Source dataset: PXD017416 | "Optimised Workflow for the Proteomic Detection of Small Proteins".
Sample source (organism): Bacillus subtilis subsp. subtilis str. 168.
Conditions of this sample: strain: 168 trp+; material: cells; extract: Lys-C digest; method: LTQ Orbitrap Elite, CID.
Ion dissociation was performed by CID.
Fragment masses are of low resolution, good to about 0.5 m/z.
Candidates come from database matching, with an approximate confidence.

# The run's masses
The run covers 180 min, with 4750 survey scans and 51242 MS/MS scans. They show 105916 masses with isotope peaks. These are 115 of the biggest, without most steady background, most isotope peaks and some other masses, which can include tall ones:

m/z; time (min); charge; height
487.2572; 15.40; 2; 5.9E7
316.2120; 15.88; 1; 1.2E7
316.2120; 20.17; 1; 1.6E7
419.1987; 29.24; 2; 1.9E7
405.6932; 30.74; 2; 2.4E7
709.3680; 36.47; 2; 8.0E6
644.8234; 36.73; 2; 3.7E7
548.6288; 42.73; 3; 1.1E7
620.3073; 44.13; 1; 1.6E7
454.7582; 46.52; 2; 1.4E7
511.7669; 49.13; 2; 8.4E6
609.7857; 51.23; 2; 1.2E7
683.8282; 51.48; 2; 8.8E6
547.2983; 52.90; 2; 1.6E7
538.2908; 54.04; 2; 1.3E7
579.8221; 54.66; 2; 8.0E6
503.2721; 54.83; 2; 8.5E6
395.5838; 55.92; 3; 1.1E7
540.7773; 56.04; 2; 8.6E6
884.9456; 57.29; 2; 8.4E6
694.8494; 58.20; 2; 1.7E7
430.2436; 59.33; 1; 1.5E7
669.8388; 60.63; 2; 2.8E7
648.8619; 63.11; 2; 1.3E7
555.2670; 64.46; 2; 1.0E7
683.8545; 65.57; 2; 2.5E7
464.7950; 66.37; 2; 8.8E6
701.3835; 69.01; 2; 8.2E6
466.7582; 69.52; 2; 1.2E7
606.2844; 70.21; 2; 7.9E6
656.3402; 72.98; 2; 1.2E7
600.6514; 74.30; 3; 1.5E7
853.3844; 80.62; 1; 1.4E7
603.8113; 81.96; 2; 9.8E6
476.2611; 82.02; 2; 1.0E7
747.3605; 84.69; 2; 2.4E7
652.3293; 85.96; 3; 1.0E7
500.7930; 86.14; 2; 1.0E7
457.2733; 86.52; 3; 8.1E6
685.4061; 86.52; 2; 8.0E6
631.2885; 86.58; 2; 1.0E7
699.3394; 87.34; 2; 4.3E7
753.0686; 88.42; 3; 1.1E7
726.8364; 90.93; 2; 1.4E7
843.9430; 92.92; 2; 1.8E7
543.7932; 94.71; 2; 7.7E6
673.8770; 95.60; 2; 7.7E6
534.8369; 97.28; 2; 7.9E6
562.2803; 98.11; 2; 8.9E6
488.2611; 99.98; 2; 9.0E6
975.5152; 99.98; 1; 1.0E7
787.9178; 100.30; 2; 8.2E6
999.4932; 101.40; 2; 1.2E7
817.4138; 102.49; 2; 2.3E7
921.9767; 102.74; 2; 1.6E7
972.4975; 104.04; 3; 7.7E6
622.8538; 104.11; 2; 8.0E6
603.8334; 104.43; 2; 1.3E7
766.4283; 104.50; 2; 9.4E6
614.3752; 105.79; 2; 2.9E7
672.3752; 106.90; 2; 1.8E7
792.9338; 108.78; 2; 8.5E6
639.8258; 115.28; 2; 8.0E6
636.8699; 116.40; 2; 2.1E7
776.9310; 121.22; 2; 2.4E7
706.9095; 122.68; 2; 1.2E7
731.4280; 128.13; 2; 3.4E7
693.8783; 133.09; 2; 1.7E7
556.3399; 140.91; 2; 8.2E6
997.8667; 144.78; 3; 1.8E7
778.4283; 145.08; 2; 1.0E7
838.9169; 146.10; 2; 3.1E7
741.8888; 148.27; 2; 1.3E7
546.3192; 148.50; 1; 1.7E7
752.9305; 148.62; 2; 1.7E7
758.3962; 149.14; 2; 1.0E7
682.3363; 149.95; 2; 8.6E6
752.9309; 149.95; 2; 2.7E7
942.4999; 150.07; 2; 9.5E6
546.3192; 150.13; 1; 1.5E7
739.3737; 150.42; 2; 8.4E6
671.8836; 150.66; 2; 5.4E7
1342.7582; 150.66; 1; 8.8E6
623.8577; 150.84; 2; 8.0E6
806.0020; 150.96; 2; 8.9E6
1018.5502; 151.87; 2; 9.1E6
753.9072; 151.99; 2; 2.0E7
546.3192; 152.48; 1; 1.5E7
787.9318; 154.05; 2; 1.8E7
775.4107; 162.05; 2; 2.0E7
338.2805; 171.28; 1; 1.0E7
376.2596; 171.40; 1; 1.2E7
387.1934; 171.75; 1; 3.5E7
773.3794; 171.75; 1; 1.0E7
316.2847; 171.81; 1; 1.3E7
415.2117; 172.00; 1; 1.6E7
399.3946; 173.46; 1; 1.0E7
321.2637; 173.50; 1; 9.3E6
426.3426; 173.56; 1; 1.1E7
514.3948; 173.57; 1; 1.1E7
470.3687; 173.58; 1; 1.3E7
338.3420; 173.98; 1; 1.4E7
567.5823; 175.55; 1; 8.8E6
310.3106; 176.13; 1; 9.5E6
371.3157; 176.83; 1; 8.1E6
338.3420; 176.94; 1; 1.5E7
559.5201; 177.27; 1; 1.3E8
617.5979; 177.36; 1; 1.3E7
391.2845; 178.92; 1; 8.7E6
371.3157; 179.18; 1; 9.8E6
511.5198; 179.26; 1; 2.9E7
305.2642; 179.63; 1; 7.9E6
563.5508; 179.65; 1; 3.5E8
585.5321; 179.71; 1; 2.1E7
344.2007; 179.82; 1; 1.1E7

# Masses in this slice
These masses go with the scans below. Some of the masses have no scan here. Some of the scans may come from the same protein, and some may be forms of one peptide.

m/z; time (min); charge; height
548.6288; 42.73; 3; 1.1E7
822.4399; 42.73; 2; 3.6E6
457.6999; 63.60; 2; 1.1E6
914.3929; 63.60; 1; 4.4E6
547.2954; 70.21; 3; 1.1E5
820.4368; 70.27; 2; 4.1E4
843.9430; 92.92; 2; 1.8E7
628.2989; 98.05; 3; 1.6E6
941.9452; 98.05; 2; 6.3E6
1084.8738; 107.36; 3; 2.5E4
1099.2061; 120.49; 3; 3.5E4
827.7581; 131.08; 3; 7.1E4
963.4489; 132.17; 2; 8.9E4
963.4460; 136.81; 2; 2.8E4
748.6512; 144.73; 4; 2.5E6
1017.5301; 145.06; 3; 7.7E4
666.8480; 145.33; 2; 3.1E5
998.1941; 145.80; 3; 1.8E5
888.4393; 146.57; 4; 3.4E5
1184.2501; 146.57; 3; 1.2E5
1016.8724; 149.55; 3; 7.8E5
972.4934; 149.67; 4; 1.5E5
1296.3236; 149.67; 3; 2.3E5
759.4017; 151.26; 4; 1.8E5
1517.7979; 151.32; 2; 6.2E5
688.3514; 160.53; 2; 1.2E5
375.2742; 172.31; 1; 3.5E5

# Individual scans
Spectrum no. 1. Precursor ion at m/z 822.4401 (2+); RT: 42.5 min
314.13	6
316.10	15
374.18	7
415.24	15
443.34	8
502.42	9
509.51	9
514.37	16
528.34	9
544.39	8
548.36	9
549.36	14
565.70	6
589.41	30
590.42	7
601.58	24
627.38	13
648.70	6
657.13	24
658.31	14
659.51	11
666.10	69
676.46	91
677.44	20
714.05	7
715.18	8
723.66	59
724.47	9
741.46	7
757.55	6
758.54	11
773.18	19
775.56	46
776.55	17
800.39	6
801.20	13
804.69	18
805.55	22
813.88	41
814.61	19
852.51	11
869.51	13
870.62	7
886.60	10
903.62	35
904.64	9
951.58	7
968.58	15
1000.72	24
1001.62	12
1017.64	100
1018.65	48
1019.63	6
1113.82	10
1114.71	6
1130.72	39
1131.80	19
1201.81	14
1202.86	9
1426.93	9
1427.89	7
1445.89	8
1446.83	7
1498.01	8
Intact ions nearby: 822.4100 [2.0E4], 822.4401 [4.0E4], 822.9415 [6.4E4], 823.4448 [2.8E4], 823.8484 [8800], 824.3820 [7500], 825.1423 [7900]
Annotation: y4+ at 502.42 | y5+ at 589.41 | y6+ at 676.46 | y7+ at 775.56 | y8+ at 903.62 | y9+ at 1017.64 | y9++ at 509.51 | y10+ at 1130.72 | y11+ at 1201.81 | y11++ at 601.58 | y12++ at 666.10 | y13+ at 1445.89 | y13++ at 723.66 | y14++ at 773.18 | b3+ at 314.13 | b4+ at 443.34 | b5+ at 514.37 | b6+ at 627.38 | b7+ at 741.46 | b8+ at 869.51 | b9+ at 968.58 | b13+ at 1426.93 | b13++ at 714.05 | y7-H2O+ at 757.55 | y7-NH3+ at 758.54 | y8-NH3+ at 886.60 | y12-H2O++ at 657.13 | b8-NH3+ at 852.51 | b9-NH3+ at 951.58 | a4+ at 415.24 | parent-H2O++ at 813.88 | y5+ M+1 at 590.42 | y6+ M+1 at 677.44 | y7+ M+1 at 776.55 | b8+ M+1 at 870.62 | y8+ M+1 at 904.64 | y9+ M+1 at 1018.65 | y10+ M+1 at 1131.80 | y11+ M+1 at 1202.86 | y13+ M+1 at 1446.83
Matches:
1. VVDEAINQVSSQRAK (0.99)
Protein: Flagellin (hag, P02968)

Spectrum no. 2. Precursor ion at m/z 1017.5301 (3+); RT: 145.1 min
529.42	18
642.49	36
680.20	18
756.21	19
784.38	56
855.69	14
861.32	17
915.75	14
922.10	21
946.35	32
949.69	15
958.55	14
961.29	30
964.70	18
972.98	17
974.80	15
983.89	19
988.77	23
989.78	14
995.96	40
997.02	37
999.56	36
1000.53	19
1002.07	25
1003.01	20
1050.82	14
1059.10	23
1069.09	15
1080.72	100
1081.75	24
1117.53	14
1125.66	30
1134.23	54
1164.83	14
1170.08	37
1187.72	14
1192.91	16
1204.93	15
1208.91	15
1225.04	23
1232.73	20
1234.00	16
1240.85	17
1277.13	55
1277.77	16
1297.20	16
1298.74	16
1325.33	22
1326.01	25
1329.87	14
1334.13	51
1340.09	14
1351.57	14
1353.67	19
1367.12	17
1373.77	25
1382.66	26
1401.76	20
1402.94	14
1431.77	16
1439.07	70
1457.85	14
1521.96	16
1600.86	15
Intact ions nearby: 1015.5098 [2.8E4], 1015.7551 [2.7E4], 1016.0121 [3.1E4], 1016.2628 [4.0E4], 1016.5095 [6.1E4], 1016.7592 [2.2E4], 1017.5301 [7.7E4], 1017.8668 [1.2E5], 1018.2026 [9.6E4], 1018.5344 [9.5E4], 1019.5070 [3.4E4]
Annotation: y4+ at 529.42 | y5+ at 642.49 | y7+ at 855.69 | y9+ at 1080.72 | y10+ at 1208.91 | y13+ at 1521.96 | y15++ at 861.32 | y20++ at 1134.23 | y21++ at 1170.08 | y22++ at 1234.00 | y23++ at 1277.13 | y24++ at 1334.13 | b7+ at 784.38 | b9+ at 999.56 | b13+ at 1401.76 | b15+ at 1600.86 | b17++ at 922.10 | b24++ at 1326.01 | b26++ at 1439.07 | b9+ M+1 at 1000.53 | y9+ M+1 at 1081.75 | b13+ M+1 at 1402.94
Matches:
1. [+43.0058]-NNILSQASQAM[+15.9949]LAQANQQPQNVLQLLR (0.80)
Protein: Flagellin (hag, P02968), if the peptide is right

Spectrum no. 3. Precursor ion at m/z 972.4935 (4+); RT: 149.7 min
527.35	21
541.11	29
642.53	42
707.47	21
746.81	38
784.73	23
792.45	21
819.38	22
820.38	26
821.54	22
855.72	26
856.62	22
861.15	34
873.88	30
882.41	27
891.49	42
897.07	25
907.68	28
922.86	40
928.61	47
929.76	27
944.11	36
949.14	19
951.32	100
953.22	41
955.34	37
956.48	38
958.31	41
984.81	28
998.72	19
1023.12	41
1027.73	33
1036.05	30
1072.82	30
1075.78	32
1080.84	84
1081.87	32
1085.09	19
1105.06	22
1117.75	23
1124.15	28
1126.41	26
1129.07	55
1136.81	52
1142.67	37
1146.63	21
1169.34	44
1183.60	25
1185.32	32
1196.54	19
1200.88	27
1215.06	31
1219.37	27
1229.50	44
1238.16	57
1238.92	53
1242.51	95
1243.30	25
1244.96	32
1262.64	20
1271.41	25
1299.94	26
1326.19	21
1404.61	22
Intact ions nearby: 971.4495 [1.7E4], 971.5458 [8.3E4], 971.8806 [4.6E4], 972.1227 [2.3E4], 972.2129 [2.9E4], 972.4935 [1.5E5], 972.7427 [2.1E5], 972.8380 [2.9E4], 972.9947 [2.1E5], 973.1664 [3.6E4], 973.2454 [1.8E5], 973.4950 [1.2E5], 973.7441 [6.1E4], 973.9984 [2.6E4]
Annotation: y5+ at 642.53 | y7+ at 855.72 | y9+ at 1080.84 | y9++ at 541.11 | y15++ at 861.15 | y20++ at 1126.41 | y24++ at 1326.19 | b18++ at 1027.73 | b21++ at 1183.60 | b22++ at 1219.37 | b25++ at 1404.61 | y9+ M+1 at 1081.87
Matches:
1. [+43.0058]-EMSEFTKNNILSQASQAMLAQANQQPQNVLQLLR (0.30)
Protein: Flagellin (hag, P02968), if the peptide is right

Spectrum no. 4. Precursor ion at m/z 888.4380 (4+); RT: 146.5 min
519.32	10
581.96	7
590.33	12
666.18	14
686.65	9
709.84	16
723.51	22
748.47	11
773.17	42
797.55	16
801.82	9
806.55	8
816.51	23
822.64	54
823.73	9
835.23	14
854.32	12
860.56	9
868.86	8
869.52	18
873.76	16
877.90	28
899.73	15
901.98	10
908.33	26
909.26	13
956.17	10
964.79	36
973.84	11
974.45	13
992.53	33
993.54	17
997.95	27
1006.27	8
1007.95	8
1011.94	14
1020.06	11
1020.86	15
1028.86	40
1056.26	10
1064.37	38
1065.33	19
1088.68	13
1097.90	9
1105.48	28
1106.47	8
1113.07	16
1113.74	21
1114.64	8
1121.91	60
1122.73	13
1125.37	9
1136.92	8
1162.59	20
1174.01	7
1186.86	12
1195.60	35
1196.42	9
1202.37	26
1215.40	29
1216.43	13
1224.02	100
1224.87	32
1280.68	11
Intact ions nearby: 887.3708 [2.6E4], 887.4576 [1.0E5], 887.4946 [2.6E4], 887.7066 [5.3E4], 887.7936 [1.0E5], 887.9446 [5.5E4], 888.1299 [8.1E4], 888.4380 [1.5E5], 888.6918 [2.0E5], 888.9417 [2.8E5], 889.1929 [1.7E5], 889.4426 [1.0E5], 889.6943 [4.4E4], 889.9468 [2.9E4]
Annotation: y13++ at 723.51 | y14++ at 773.17 | y15++ at 822.64 | y16++ at 908.33 | y17++ at 964.79 | y18++ at 1028.86 | y19++ at 1064.37 | y20++ at 1121.91 | y21++ at 1195.60 | y22++ at 1224.02 | b5+ at 519.32 | b6+ at 590.33 | b8+ at 806.55 | b10+ at 992.53 | b11+ at 1105.48 | b12+ at 1162.59 | b12++ at 581.96 | b17++ at 868.86 | b10-H2O+ at 974.45 | y20+++ or b15++ at 748.47 | b10+ M+1 at 993.54 | b11+ M+1 at 1106.47
Matches:
1. FADNAADTADIGFDAQLK[+43.0058]VVDEAINQVSSQRAK (0.40)
Protein: Flagellin (hag, P02968), if the peptide is right

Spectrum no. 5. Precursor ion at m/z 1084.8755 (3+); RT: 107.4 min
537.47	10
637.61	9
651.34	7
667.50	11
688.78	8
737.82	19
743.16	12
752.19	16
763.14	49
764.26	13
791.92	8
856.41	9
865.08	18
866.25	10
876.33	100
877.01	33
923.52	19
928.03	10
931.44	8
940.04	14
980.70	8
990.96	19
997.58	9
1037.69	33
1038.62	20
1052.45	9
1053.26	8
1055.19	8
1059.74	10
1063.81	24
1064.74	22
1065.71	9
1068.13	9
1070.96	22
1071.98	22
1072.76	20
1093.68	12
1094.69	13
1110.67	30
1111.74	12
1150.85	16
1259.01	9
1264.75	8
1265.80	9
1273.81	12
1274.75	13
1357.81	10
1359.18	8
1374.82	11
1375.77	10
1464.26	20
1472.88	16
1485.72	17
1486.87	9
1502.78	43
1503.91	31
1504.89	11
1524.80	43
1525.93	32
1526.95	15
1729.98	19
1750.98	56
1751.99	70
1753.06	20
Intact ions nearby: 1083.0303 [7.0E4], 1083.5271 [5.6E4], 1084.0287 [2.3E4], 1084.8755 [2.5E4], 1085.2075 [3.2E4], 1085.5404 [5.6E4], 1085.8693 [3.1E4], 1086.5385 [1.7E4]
Annotation: y4+ at 537.47 | y8+ at 923.52 | y9+ at 1037.69 | y11+ at 1264.75 | y13+ at 1524.80 | y13++ at 763.14 | y15+ at 1750.98 | y15++ at 876.33 | y16++ at 940.04 | y17++ at 990.96 | y18++ at 1071.98 | b6+ at 667.50 | b9+ at 997.58 | b10+ at 1110.67 | b11+ at 1273.81 | b11++ at 637.61 | b12+ at 1374.82 | b13+ at 1502.78 | b13++ at 752.19 | b15++ at 865.08 | b22++ at 1259.01 | b10-NH3+ at 1093.68 | b12-NH3+ at 1357.81 | y9+ M+1 at 1038.62 | b10+ M+1 at 1111.74 | b12+ M+1 at 1375.77 | b13+ M+1 at 1503.91 | y13+ M+1 at 1525.93 | y15+ M+1 at 1751.99
Matches:
1. QRGPIDGSWIYTQPEPYNINGETVQVYK (0.99)
Protein: Uncharacterized protein YtzB (ytzB, O32065)

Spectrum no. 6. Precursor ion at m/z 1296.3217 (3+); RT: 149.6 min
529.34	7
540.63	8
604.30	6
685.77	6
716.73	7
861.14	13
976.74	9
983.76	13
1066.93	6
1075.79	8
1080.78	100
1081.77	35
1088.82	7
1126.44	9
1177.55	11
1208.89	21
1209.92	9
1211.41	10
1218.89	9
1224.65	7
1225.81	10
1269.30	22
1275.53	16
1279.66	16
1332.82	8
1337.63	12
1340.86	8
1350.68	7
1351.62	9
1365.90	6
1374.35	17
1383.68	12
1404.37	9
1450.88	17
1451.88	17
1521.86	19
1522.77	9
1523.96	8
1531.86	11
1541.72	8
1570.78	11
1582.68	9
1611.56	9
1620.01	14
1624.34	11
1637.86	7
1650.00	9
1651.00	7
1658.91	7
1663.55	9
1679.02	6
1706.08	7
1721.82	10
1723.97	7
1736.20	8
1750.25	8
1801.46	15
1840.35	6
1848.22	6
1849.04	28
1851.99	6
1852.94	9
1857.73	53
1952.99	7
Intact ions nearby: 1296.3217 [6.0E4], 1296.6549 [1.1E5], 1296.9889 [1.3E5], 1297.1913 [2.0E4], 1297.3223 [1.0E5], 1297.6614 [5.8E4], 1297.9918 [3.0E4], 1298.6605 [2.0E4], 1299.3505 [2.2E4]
Annotation: y4+ at 529.34 | y8+ at 983.76 | y9+ at 1080.78 | y10+ at 1208.89 | y12+ at 1450.88 | y13+ at 1521.86 | y14+ at 1650.00 | y15++ at 861.14 | y20++ at 1126.44 | y22++ at 1225.81 | y23++ at 1269.30 | b11+ at 1350.68 | b15+ at 1723.97 | b16+ at 1851.99 | b25++ at 1404.37 | b11-H2O+ at 1332.82 | b15-H2O+ at 1706.08 | b33-H2O++ at 1848.22 | y9+ M+1 at 1081.77 | y10+ M+1 at 1209.92 | y12+ M+1 at 1451.88 | y13+ M+1 at 1522.77 | y14+ M+1 at 1651.00
Matches:
1. [+43.0058]-EMSEFTKNNILSQASQAMLAQANQQPQNVLQLLR (0.25)
2. EMSEFTK[+43.0058]NNILSQASQAMLAQANQQPQNVLQLLR (0.05)
Protein: Flagellin (hag, P02968), if the peptide is right

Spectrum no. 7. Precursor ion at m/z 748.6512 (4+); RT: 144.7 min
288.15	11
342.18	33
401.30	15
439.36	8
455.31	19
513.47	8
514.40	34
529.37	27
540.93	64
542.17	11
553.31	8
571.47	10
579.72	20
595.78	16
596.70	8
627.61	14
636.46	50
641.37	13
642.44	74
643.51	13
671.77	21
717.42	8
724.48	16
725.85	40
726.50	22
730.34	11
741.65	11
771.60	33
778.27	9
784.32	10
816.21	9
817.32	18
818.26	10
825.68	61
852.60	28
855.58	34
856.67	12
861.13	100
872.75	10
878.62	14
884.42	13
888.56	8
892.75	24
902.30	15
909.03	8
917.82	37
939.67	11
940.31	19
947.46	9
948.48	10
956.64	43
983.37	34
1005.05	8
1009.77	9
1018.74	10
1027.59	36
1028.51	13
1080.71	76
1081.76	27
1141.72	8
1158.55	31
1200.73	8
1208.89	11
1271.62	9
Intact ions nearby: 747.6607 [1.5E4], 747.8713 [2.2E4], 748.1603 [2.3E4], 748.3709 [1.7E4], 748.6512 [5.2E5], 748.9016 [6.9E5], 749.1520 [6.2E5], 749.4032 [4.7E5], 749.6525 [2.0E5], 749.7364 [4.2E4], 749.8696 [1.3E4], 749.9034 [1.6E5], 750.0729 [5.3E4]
Annotation: y2+ at 288.15 | y3+ at 401.30 | y4+ at 529.37 | y5+ at 642.44 | y6+ at 741.65 | y7+ at 855.58 | y9+ at 1080.71 | y9++ at 540.93 | y12++ at 725.85 | y14++ at 825.68 | y15++ at 861.13 | y16++ at 917.82 | y17++ at 983.37 | y18++ at 1018.74 | b3+ at 342.18 | b4+ at 455.31 | b10+ at 1027.59 | b11+ at 1158.55 | b12+ at 1271.62 | b12++ at 636.46 | b13++ at 671.77 | b15++ at 771.60 | b17++ at 892.75 | b18++ at 956.64 | b19++ at 1005.05 | b11-NH3+ at 1141.72 | b18-H2O++ at 947.46 | b10++ or a5+ at 514.40 | y6-NH3+ or b7-NH3+ at 724.48 | y5+ M+1 at 643.51 | y7+ M+1 at 856.67 | b10+ M+1 at 1028.51 | y9+ M+1 at 1081.76
Matches:
1. NNILSQASQAMLAQANQQPQNVLQLLR (0.99)
Protein: Flagellin (hag, P02968)

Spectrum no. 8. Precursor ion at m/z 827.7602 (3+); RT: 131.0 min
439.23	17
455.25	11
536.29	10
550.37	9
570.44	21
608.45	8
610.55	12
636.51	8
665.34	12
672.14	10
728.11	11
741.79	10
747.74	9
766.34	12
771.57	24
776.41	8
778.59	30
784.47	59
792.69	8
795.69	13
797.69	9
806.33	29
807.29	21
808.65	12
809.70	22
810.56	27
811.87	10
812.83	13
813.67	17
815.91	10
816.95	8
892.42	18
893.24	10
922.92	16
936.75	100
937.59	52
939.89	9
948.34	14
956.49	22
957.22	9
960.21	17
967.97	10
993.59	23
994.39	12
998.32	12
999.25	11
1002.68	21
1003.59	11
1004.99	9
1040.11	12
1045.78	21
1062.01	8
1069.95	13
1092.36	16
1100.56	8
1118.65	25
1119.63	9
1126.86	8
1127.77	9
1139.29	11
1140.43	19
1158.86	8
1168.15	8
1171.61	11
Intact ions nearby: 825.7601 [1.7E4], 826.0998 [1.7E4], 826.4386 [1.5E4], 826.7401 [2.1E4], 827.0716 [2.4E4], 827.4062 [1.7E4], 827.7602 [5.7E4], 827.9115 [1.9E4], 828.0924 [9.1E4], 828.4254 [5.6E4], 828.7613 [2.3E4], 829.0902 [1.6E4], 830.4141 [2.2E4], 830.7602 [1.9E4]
Relative to scan 7, this peptide measures about 510.32 Da lighter. Recurring here: scan 7's b12++, b13++, b15++ and b17++. Moved by the same mass: that scan's y9+ to 570.44 (y5+ here).
Annotation: y5+ at 570.44 | b12++ at 636.51 | b13++ at 672.14 | b15++ at 771.57 | b17++ at 892.42 | y20-H2O++ at 1062.01 | b4+ or y4-H2O+ at 455.25 | b9+ or b18++ at 956.49
Matches:
1. NNILSQASQAMLAQANQQPQNVL (0.55)
Protein: Flagellin (hag, P02968), if the peptide is right

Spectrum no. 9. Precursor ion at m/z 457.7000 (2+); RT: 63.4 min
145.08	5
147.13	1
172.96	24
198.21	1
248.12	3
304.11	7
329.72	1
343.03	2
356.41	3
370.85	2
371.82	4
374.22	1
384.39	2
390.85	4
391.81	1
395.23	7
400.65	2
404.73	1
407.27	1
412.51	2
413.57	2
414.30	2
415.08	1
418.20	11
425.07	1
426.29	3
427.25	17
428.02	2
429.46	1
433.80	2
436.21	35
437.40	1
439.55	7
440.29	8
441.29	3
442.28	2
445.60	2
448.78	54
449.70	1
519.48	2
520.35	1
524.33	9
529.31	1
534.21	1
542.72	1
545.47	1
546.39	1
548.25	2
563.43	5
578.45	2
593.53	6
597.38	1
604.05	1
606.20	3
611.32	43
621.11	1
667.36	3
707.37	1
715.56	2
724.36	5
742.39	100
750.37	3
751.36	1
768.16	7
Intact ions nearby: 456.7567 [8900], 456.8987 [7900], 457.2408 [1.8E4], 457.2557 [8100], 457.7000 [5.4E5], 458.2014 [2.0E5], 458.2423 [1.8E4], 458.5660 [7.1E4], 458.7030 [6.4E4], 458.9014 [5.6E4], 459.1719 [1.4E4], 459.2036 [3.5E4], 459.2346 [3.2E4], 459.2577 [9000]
Annotation: y2+ at 248.12 | y3+ at 395.23 | y4+ at 524.33 | y5+ at 611.32 | y6+ at 742.39 | y6++ at 371.82 | b1+ at 172.96 | b2+ at 304.11 | b5+ at 667.36 | b6+ at 768.16 | y6-H2O+ at 724.36 | b6-H2O+ at 750.37 | a1+ at 145.08 | parent-H2O++ at 448.78 | b6-H2O+ M+1 at 751.36
Matches:
1. [+43.0058]-EMSEFTK (0.90)
Protein: Flagellin (hag, P02968) (or a close relative)

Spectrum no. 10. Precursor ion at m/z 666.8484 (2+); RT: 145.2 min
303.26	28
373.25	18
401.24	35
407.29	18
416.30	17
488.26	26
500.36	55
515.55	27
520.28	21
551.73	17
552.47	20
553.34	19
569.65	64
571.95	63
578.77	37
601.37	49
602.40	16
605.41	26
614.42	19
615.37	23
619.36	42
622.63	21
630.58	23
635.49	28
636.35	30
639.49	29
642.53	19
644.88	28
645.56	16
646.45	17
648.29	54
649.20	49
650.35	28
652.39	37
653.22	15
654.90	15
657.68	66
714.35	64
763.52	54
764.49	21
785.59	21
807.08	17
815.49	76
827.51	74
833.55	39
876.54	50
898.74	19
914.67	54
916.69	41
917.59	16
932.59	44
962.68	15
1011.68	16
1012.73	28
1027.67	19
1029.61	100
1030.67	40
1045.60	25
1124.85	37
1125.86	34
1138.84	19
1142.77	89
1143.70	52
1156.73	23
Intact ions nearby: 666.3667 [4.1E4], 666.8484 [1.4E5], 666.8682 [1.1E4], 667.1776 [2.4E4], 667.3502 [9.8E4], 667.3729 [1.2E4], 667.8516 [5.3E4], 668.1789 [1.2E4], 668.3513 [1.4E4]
Annotation: y6+ at 619.36 | y8+ at 833.55 | y9+ at 932.59 | y10+ at 1045.60 | b4+ at 401.24 | b5+ at 500.36 | b6+ at 615.37 | b7+ at 714.35 | b8+ at 827.51 | b11+ at 1156.73 | y5-H2O+ at 488.26 | a4+ or y4-H2O+ at 373.25 | parent-H2O++ at 657.68
Matches:
1. TGEIVDVIDTIAS (0.99)
Protein: Uncharacterized protein YtzB (ytzB, O32065)

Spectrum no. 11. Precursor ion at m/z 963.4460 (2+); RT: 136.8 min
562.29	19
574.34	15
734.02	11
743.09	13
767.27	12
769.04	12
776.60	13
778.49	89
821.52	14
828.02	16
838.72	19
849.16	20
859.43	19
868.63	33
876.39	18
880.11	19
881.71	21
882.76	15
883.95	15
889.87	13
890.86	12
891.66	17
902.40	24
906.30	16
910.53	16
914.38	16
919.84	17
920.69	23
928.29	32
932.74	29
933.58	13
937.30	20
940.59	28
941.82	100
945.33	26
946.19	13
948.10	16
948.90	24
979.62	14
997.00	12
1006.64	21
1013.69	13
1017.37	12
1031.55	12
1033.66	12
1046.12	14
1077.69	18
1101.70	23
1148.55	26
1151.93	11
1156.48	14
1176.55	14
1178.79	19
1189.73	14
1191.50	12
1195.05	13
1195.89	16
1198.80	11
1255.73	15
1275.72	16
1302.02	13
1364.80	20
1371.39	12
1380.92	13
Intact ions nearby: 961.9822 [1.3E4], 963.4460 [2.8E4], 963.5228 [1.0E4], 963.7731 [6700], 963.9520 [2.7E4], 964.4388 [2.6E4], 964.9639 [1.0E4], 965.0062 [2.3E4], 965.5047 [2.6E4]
Annotation: y5+ at 574.34 | y7+ at 778.49 | y8+ at 891.66 | y9+ at 1006.64 | y10+ at 1077.69 | y11+ at 1178.79 | y13+ at 1364.80 | y17++ at 868.63 | b5+ at 562.29 | b11+ at 1148.55 | y12-H2O+ at 1275.72 | a8+ at 821.52
Matches:
1. [+43.0058]-FADNAADTADIGFDAQLK (0.35)
Protein: Flagellin (hag, P02968), if the peptide is right

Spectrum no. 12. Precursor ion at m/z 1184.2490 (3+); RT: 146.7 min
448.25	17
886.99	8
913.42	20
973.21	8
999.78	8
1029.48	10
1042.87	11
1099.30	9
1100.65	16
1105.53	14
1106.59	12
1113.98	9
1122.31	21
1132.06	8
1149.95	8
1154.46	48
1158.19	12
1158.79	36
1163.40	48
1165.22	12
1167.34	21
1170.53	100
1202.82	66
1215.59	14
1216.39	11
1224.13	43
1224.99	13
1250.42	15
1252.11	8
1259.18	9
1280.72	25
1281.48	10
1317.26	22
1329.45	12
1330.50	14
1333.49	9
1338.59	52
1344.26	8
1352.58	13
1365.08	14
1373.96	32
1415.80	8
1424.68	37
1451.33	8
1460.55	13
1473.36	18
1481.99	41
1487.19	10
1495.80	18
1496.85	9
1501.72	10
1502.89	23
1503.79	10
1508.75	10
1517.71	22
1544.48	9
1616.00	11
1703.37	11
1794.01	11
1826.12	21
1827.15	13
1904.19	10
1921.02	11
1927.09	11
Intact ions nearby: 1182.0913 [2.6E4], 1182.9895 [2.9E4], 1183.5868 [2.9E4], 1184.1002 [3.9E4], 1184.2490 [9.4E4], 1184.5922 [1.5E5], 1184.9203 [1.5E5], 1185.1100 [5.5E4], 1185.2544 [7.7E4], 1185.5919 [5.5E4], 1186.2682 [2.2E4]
Annotation: no assignments
Matches: unassigned

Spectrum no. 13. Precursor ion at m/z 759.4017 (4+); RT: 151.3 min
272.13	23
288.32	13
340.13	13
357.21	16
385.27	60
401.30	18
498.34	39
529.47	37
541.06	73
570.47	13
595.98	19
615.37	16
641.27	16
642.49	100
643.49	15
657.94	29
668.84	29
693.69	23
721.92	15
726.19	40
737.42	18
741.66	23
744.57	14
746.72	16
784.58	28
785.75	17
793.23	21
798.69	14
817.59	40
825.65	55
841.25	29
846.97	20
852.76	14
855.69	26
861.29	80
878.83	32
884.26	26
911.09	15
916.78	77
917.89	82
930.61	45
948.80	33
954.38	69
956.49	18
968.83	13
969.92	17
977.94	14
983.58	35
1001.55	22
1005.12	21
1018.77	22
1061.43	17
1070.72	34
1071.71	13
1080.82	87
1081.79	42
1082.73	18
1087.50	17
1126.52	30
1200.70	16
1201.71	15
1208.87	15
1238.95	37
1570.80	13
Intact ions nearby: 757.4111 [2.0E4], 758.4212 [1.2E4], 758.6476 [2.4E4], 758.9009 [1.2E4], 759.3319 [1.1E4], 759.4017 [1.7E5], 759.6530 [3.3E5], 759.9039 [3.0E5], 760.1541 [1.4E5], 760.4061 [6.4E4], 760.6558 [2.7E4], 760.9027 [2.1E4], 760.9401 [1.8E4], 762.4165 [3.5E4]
Relative to scan 7, the neutral mass is about 43.00 Da heavier. Shared peaks include scan 7's y7+, y9+, y9++, y12++, y14++, y15++, y16++ and y18++. Moved by the same mass, divided by the ion's charge: that scan's b3+ to 385.27, b4+ to 498.34, b10+ to 1070.72, b13++ to 693.69, b15++ to 793.23.
Annotation: y2+ at 288.32 | y3+ at 401.30 | y4+ at 529.47 | y5+ at 642.49 | y6+ at 741.66 | y7+ at 855.69 | y8+ at 983.58 | y9+ at 1080.82 | y9++ at 541.06 | y10+ at 1208.87 | y12++ at 726.19 | y14++ at 825.65 | y15++ at 861.29 | y16++ at 917.89 | y18++ at 1018.77 | y20++ at 1126.52 | b2+ at 272.13 | b3+ at 385.27 | b4+ at 498.34 | b7+ at 784.58 | b10+ at 1070.72 | b13++ at 693.69 | b15++ at 793.23 | b18++ at 977.94 | b16-H2O++ at 841.25 | a3+ or b6++ at 357.21 | y5+ M+1 at 643.49 | b7+ M+1 at 785.75 | b10+ M+1 at 1071.71 | y9+ M+1 at 1081.79
Matches:
1. [+43.0058]-NNILSQASQAMLAQANQQPQNVLQLLR (0.85)
Protein: Flagellin (hag, P02968)

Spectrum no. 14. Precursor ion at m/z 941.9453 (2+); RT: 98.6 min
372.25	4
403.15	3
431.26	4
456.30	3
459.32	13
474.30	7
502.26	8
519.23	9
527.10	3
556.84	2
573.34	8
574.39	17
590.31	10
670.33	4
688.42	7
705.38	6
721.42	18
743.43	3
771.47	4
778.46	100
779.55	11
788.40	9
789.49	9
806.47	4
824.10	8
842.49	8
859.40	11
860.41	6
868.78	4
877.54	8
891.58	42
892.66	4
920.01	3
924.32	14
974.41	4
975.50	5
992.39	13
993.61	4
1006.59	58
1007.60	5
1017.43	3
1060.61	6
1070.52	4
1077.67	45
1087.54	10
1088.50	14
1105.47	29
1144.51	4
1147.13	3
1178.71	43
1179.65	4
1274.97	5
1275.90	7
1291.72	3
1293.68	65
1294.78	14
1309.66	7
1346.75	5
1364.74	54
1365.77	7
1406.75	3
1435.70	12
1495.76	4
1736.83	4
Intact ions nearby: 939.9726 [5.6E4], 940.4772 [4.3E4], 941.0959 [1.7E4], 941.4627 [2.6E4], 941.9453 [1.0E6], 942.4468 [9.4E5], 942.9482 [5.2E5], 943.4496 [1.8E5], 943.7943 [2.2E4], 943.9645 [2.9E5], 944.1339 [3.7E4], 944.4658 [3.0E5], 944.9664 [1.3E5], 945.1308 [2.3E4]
Annotation: y4+ at 459.32 | y5+ at 574.39 | y6+ at 721.42 | y7+ at 778.46 | y8+ at 891.58 | y9+ at 1006.59 | y10+ at 1077.67 | y11+ at 1178.71 | y12+ at 1293.68 | y13+ at 1364.74 | y14+ at 1435.70 | b5+ at 519.23 | b6+ at 590.31 | b7+ at 705.38 | b8+ at 806.47 | b9+ at 877.54 | b10+ at 992.39 | b11+ at 1105.47 | b13+ at 1309.66 | b15+ at 1495.76 | b17+ at 1736.83 | y10-NH3+ at 1060.61 | y13-H2O+ at 1346.75 | b4-NH3+ at 431.26 | b5-NH3+ at 502.26 | b6-NH3+ at 573.34 | b7-NH3+ at 688.42 | b8-H2O+ at 788.40 | b8-NH3+ at 789.49 | b9-H2O+ at 859.40 | b10-H2O+ at 974.41 | b10-NH3+ at 975.50 | b11-H2O+ at 1087.54 | b11-NH3+ at 1088.50 | b12-H2O+ at 1144.51 | b13-H2O+ at 1291.72 | b14-H2O+ at 1406.75 | y7+ M+1 at 779.55 | y8+ M+1 at 892.66 | y9+ M+1 at 1007.60 | y11+ M+1 at 1179.65 | y12+ M+1 at 1294.78 | y13+ M+1 at 1365.77
Matches:
1. FADNAADTADIGFDAQLK (0.99)
Protein: Flagellin (hag, P02968)

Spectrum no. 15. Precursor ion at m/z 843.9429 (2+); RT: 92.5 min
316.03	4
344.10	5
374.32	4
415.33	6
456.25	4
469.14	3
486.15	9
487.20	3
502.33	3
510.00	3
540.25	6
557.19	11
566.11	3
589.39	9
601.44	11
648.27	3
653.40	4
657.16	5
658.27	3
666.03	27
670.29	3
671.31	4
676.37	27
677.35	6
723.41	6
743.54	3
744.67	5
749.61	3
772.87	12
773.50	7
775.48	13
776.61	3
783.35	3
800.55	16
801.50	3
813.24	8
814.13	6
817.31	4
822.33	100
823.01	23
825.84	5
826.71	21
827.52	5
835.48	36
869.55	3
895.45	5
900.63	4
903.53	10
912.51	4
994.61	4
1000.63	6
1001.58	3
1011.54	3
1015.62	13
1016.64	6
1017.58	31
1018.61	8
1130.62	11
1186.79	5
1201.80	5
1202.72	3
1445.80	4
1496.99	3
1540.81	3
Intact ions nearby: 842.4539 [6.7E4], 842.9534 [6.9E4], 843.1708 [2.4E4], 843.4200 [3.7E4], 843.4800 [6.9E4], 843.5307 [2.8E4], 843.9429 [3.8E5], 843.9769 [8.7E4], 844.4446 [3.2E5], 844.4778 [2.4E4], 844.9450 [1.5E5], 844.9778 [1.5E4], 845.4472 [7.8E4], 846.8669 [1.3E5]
Compared with scan 1, this peptide measures about 43.01 Da heavier. Shared peaks include scan 1's y9+, y10+, y11+, y11++, y12++, y13+, y13++ and y14++. Moved by the same mass: that scan's b4+ to 486.15, b5+ to 557.19, b6+ to 670.29, b8+ to 912.51, b9+ to 1011.54.
Annotation: y3+ at 374.32 | y4+ at 502.33 | y5+ at 589.39 | y6+ at 676.37 | y7+ at 775.48 | y8+ at 903.53 | y9+ at 1017.58 | y10+ at 1130.62 | y11+ at 1201.80 | y11++ at 601.44 | y12++ at 666.03 | y13+ at 1445.80 | y13++ at 723.41 | y14++ at 772.87 | b4+ at 486.15 | b5+ at 557.19 | b6+ at 670.29 | b8+ at 912.51 | b9+ at 1011.54 | b14+ at 1540.81 | y9-NH3+ at 1000.63 | b5-NH3+ at 540.25 | b8-NH3+ at 895.45 | b9-NH3+ at 994.61 | b4+ M+1 at 487.20 | y6+ M+1 at 677.35 | y7+ M+1 at 776.61 | y9-NH3+ M+1 at 1001.58 | y9+ M+1 at 1018.61 | y11+ M+1 at 1202.72
Matches:
1. [+43.0058]-VVDEAINQVSSQRAK (0.80)
Protein: Flagellin (hag, P02968), if the peptide is right

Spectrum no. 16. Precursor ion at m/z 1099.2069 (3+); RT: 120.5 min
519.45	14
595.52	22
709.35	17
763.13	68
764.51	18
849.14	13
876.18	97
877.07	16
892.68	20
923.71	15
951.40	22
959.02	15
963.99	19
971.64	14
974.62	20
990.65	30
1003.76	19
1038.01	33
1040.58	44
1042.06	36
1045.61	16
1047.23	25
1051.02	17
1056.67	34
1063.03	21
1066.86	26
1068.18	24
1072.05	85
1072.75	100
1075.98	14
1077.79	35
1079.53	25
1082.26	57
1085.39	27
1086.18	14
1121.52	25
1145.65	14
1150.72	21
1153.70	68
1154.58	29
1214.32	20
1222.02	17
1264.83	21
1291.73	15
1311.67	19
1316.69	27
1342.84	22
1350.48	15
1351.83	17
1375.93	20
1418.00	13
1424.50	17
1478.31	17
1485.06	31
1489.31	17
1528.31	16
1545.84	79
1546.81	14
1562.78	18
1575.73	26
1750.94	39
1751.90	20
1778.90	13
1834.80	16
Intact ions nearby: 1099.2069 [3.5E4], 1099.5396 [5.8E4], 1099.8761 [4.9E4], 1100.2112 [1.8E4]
Against scan 5, this peptide measures about 42.99 Da heavier. The peaks in common include scan 5's y8+, y11+, y13++, y15+, y15++, y17++ and y18++. Moved by the same mass: scan 5's b9+ to 1040.58, b10+ to 1153.70, b11+ to 1316.69, b13+ to 1545.84.
Annotation: y8+ at 923.71 | y10+ at 1150.72 | y11+ at 1264.83 | y13++ at 763.13 | y15+ at 1750.94 | y15++ at 876.18 | y17++ at 990.65 | y18++ at 1072.05 | y20++ at 1222.02 | y26++ at 1485.06 | y27++ at 1562.78 | b5+ at 595.52 | b9+ at 1040.58 | b10+ at 1153.70 | b11+ at 1316.69 | b12++ at 709.35 | b13+ at 1545.84 | b27++ at 1575.73 | y9++ or y4-H2O+ at 519.45 | b10+ M+1 at 1154.58 | b13+ M+1 at 1546.81 | y15+ M+1 at 1751.90
Matches:
1. [+43.0058]-QRGPIDGSWIYTQPEPYNINGETVQVYK (0.85)
Protein: Uncharacterized protein YtzB (ytzB, O32065)

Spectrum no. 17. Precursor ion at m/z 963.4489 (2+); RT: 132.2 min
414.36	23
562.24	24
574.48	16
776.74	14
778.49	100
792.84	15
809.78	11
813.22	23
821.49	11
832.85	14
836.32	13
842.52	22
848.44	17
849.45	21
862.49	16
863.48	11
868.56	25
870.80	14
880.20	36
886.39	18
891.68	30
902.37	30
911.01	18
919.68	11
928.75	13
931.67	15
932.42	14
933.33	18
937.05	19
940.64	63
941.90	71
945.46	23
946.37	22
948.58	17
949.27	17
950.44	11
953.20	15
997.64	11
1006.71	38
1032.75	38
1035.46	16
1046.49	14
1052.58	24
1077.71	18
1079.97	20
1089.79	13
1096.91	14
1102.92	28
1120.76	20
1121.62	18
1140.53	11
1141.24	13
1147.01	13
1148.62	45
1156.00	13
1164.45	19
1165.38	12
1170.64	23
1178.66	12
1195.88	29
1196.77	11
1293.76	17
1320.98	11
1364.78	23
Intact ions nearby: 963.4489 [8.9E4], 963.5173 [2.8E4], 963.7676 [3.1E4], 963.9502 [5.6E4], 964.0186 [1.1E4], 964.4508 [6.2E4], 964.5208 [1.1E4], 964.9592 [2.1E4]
Against scan 14, this peptide measures about 43.01 Da heavier. Recurring here: scan 14's y5+, y7+, y8+, y9+, y10+, y11+, y12+ and y13+. Moved by the same mass: scan 14's b5+ to 562.24, b8+ to 849.45, b10+ to 1035.46, b11+ to 1148.62.
Annotation: y5+ at 574.48 | y7+ at 778.49 | y8+ at 891.68 | y9+ at 1006.71 | y10+ at 1077.71 | y11+ at 1178.66 | y12+ at 1293.76 | y13+ at 1364.78 | y17++ at 868.56 | b5+ at 562.24 | b8+ at 849.45 | b10+ at 1035.46 | b11+ at 1148.62 | b9-H2O+ at 902.37 | a8+ at 821.49
Matches:
1. [+43.0058]-FADNAADTADIGFDAQLK (0.90)
Protein: Flagellin (hag, P02968)

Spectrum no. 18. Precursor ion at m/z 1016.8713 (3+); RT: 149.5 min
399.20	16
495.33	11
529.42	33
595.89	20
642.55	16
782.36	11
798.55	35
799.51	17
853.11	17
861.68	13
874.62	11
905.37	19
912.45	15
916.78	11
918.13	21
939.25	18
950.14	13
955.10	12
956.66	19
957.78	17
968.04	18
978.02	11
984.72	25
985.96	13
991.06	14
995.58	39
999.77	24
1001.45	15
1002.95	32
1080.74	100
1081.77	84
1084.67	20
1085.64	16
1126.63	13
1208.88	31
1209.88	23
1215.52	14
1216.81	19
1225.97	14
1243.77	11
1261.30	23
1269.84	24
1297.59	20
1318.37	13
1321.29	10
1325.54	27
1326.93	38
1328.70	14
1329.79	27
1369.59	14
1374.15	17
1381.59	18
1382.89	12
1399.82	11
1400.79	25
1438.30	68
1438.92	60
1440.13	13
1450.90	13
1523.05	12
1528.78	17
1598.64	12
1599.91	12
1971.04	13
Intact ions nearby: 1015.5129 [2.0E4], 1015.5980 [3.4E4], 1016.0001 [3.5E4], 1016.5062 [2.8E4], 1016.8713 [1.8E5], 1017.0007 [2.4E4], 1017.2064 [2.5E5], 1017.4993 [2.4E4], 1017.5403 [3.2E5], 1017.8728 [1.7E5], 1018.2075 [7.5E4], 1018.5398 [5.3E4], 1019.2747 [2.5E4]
Against scan 7, the neutral mass is about 57.02 Da heavier. The peaks in common include scan 7's y4+, y5+ and y9+. Shifted by that mass: scan 7's b3+ to 399.20, b10+ to 1084.67, b12+ to 1328.70.
Annotation: y4+ at 529.42 | y5+ at 642.55 | y9+ at 1080.74 | y10+ at 1208.88 | y12+ at 1450.90 | y22++ at 1225.97 | y26++ at 1438.92 | b3+ at 399.20 | b7+ at 798.55 | b10+ at 1084.67 | b12+ at 1328.70 | b13+ at 1399.82 | b25++ at 1381.59 | y22-H2O++ at 1216.81 | b4-NH3+ at 495.33 | b9-H2O+ at 995.58 | b7+ M+1 at 799.51 | y9+ M+1 at 1081.77 | b10+ M+1 at 1085.64 | y10+ M+1 at 1209.88
Matches:
1. [+57.0215]-NNILSQASQAMLAQANQQPQNVLQLLR (0.85)
Protein: Flagellin (hag, P02968)

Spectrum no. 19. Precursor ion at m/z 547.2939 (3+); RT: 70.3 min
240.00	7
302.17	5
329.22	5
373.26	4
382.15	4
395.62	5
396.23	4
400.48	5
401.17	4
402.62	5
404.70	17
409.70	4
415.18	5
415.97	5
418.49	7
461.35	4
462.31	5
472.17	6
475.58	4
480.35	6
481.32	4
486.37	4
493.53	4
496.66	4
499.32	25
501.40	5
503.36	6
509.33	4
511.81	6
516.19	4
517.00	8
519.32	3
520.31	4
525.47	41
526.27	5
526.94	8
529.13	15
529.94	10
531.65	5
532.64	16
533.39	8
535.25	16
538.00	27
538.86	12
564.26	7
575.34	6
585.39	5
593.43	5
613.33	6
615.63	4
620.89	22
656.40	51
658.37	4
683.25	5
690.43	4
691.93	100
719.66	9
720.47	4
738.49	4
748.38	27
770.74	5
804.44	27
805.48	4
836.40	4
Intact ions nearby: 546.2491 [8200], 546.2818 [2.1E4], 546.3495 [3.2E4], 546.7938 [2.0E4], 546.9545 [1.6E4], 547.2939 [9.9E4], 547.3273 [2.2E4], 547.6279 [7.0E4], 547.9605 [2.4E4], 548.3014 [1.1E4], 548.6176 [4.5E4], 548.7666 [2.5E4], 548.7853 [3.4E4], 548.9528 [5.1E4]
Annotation: y4+ at 462.31 | y5+ at 575.34 | y6+ at 690.43 | y7+ at 804.44 | y11++ at 620.89 | y12++ at 656.40 | y13++ at 691.93 | y14++ at 748.38 | y14+++ at 499.32 | b9+ at 836.40 | b11++ at 533.39 | y7+ M+1 at 805.48
Matches:
1. GSIAALHSVNDLDVTK (0.99)
Protein: Flagellin (hag, P02968)

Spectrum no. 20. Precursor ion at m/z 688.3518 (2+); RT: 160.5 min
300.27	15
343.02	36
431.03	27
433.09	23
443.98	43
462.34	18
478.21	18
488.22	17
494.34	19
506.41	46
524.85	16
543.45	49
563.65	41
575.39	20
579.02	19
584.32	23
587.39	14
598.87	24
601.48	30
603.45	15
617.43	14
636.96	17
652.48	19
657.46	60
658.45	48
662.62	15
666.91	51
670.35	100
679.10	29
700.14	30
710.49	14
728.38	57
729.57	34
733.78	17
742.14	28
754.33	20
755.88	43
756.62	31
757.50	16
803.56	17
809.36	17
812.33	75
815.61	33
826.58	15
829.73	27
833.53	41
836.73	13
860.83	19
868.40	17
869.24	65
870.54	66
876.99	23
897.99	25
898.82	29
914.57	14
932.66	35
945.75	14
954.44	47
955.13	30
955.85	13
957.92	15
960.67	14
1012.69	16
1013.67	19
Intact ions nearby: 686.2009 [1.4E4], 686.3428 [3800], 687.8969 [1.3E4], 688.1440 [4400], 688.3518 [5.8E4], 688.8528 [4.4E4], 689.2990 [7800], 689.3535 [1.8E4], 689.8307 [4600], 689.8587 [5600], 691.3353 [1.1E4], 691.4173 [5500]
Annotation: y5+ at 506.41 | y8+ at 833.53 | y9+ at 932.66 | b5+ at 543.45 | b8+ at 870.54 | y9-H2O+ at 914.57
Matches:
1. [+43.0058]-TGEIVDVIDTIAS (0.40)
Protein: Uncharacterized protein YtzB (ytzB, O32065), if the peptide is right

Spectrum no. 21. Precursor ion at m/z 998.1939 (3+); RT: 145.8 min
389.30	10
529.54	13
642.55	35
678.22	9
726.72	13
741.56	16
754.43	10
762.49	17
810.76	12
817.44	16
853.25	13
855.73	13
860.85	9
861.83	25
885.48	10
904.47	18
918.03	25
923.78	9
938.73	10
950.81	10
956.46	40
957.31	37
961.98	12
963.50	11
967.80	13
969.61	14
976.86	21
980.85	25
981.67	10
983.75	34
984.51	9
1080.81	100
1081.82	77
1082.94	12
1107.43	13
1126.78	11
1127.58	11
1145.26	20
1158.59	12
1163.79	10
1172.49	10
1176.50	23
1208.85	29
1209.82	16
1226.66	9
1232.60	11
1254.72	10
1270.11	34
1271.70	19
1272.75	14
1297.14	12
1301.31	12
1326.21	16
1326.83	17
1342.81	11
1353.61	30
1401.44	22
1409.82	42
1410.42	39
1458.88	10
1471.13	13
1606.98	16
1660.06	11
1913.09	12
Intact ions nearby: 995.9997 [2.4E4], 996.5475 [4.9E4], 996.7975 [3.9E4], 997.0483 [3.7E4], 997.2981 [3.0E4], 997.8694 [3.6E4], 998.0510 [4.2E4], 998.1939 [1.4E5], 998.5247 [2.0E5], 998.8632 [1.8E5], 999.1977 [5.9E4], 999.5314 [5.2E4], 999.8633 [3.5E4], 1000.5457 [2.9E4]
Against scan 7, the neutral mass is about 0.98 Da heavier. Shared peaks include that scan's b11+, b12+, y4+, y5+, y6+, y7+, y9+ and y16++.
Annotation: y4+ at 529.54 | y5+ at 642.55 | y6+ at 741.56 | y7+ at 855.73 | y8+ at 983.75 | y9+ at 1080.81 | y10+ at 1208.85 | y12++ at 726.72 | y15++ at 861.83 | y16++ at 918.03 | y23++ at 1270.11 | y24++ at 1326.21 | b9+ at 956.46 | b11+ at 1158.59 | b12+ at 1271.70 | b13+ at 1342.81 | b18+ at 1913.09 | b22++ at 1176.50 | b23++ at 1232.60 | b24++ at 1297.14 | b25++ at 1353.61 | b26++ at 1409.82 | b12-NH3+ at 1254.72 | b21++ or y20++ at 1126.78 | y9+ M+1 at 1081.82 | y10+ M+1 at 1209.82 | b12+ M+1 at 1272.75
Matches:
1. NNILSQASQAMLAQAN[+0.9840]QQPQNVLQLLR (0.60)
2. NNILSQASQAMLAQANQ[+0.9840]QPQNVLQLLR (0.10)
3. NNILSQASQAMLAQANQQ[+0.9840]PQNVLQLLR (0.10)
4. NNILSQASQAMLAQ[+0.9840]ANQQPQNVLQLLR (0.10)
Protein: Flagellin (hag, P02968)

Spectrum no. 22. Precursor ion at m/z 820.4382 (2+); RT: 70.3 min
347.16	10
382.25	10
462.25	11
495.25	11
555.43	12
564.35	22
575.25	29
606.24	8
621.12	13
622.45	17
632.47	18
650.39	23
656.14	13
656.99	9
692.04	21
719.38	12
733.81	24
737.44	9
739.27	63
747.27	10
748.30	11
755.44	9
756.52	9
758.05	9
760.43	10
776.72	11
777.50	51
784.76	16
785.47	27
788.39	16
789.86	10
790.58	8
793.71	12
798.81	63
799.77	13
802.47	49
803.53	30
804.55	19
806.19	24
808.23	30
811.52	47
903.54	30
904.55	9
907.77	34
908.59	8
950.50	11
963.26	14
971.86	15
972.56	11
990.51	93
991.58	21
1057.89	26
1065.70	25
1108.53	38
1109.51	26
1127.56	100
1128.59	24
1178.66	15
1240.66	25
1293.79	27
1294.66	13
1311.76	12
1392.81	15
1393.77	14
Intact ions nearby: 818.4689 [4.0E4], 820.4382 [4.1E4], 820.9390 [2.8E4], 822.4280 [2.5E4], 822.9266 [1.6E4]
The same neutral mass as scan 19, at another charge and at about the same time. Recurring here: scan 19's y4+, y5+, y11++ and y13++.
Annotation: y3+ at 347.16 | y4+ at 462.25 | y5+ at 575.25 | y8+ at 903.54 | y9+ at 990.51 | y10+ at 1127.56 | y10++ at 564.35 | y11+ at 1240.66 | y11++ at 621.12 | y12+ at 1311.76 | y13++ at 692.04 | b7+ at 650.39 | b8+ at 737.44 | b10+ at 950.50 | b11+ at 1065.70 | b12+ at 1178.66 | b14+ at 1392.81 | y9-H2O+ at 972.56 | b5-H2O+ at 382.25 | b6-H2O+ at 495.25 | b8-H2O+ at 719.38 | a7+ at 622.45 | b13+ or y12-H2O+ at 1293.79 | parent-H2O++ at 811.52 | y8+ M+1 at 904.55 | y9+ M+1 at 991.58 | y10+ M+1 at 1128.59 | b14+ M+1 at 1393.77
Matches:
1. GSIAALHSVNDLDVTK (0.99)
Protein: Flagellin (hag, P02968)

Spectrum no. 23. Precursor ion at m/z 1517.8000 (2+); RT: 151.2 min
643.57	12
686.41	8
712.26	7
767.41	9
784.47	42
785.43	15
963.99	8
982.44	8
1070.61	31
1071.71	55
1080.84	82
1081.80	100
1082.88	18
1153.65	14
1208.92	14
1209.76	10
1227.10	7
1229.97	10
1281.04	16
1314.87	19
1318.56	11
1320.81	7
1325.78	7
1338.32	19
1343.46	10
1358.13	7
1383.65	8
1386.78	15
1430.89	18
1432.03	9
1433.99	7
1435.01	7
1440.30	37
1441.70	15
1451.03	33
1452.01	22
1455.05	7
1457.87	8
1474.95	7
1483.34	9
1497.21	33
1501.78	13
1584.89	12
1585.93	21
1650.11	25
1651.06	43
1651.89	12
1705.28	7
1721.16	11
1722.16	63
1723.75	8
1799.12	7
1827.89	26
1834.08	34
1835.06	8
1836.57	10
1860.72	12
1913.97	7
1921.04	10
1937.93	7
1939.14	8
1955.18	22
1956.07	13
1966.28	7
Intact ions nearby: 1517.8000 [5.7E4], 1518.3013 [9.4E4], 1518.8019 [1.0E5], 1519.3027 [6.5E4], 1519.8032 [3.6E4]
Annotation: y9+ at 1080.84 | y10+ at 1208.92 | y12+ at 1451.03 | y14+ at 1650.11 | y15+ at 1721.16 | y16+ at 1834.08 | y24++ at 1325.78 | b7+ at 784.47 | b10+ at 1070.61 | b12+ at 1314.87 | b15+ at 1584.89 | b18+ at 1955.18 | y12-NH3+ at 1433.99 | b7-NH3+ at 767.41 | b9-NH3+ at 982.44 | b18-NH3+ at 1937.93 | a17+ at 1799.12 | b7+ M+1 at 785.43 | y10+ M+1 at 1209.76 | y12-NH3+ M+1 at 1435.01 | y12+ M+1 at 1452.01 | y16+ M+1 at 1835.06 | b18+ M+1 at 1956.07
Matches:
1. [+43.0058]-NNILSQASQAMLAQANQQPQNVLQLLR (0.35)
Protein: Flagellin (hag, P02968), if the peptide is right

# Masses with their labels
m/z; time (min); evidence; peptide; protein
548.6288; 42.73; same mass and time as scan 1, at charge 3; VVDEAINQVSSQRAK; hag
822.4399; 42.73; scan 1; VVDEAINQVSSQRAK; hag
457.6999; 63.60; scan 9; [+43.0058]-EMSEFTK; hag (or a close relative)
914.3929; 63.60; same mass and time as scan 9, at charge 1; [+43.0058]-EMSEFTK; hag (or a close relative)
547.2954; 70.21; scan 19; GSIAALHSVNDLDVTK; hag
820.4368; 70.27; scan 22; GSIAALHSVNDLDVTK; hag
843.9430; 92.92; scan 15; [+43.0058]-VVDEAINQVSSQRAK (uncertain); hag, if the peptide is right
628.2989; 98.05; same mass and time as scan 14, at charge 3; FADNAADTADIGFDAQLK; hag
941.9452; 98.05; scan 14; FADNAADTADIGFDAQLK; hag
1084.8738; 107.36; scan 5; QRGPIDGSWIYTQPEPYNINGETVQVYK; ytzB
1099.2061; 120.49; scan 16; [+43.0058]-QRGPIDGSWIYTQPEPYNINGETVQVYK; ytzB
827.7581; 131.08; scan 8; NNILSQASQAMLAQANQQPQNVL (uncertain); hag, if the peptide is right
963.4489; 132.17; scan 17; [+43.0058]-FADNAADTADIGFDAQLK; hag
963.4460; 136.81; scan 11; [+43.0058]-FADNAADTADIGFDAQLK (only a guess); hag, if the peptide is right
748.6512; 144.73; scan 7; NNILSQASQAMLAQANQQPQNVLQLLR; hag
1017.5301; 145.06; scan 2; [+43.0058]-NNILSQASQAM[+15.9949]LAQANQQPQNVLQLLR (uncertain); hag, if the peptide is right
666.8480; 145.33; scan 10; TGEIVDVIDTIAS; ytzB
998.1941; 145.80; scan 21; NNILSQASQAMLAQAN[+0.9840]QQPQNVLQLLR (site uncertain); hag
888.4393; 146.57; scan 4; FADNAADTADIGFDAQLK[+43.0058]VVDEAINQVSSQRAK (only a guess); hag, if the peptide is right
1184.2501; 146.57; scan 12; not assigned; -
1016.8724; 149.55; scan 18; [+57.0215]-NNILSQASQAMLAQANQQPQNVLQLLR; hag
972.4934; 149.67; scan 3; [+43.0058]-EMSEFTKNNILSQASQAMLAQANQQPQNVLQLLR (only a guess); hag, if the peptide is right
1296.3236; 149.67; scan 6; [+43.0058]-EMSEFTKNNILSQASQAMLAQANQQPQNVLQLLR (only a guess); hag, if the peptide is right
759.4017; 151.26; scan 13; [+43.0058]-NNILSQASQAMLAQANQQPQNVLQLLR; hag
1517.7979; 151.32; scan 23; [+43.0058]-NNILSQASQAMLAQANQQPQNVLQLLR (only a guess); hag, if the peptide is right
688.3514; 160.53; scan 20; [+43.0058]-TGEIVDVIDTIAS (only a guess); ytzB, if the peptide is right
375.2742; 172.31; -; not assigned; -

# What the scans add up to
- Scans 1, 7, 9, 13, 14, 17, 18, 19, 21 and 22: 5 peptides of Flagellin (hag, P02968). These scans cover residues 186-234 and 271-304 of its 304 residues. 1 of the peptides could also come from a close relative. Scans 2, 3, 4, 6, 8, 11, 15 and 23 may belong here too.
- Scans 5, 10 and 16: 2 peptides of Uncharacterized protein YtzB (ytzB, O32065). These scans cover residues 44-71 and 93-105 of its 105 residues. Scan 20 may belong here too.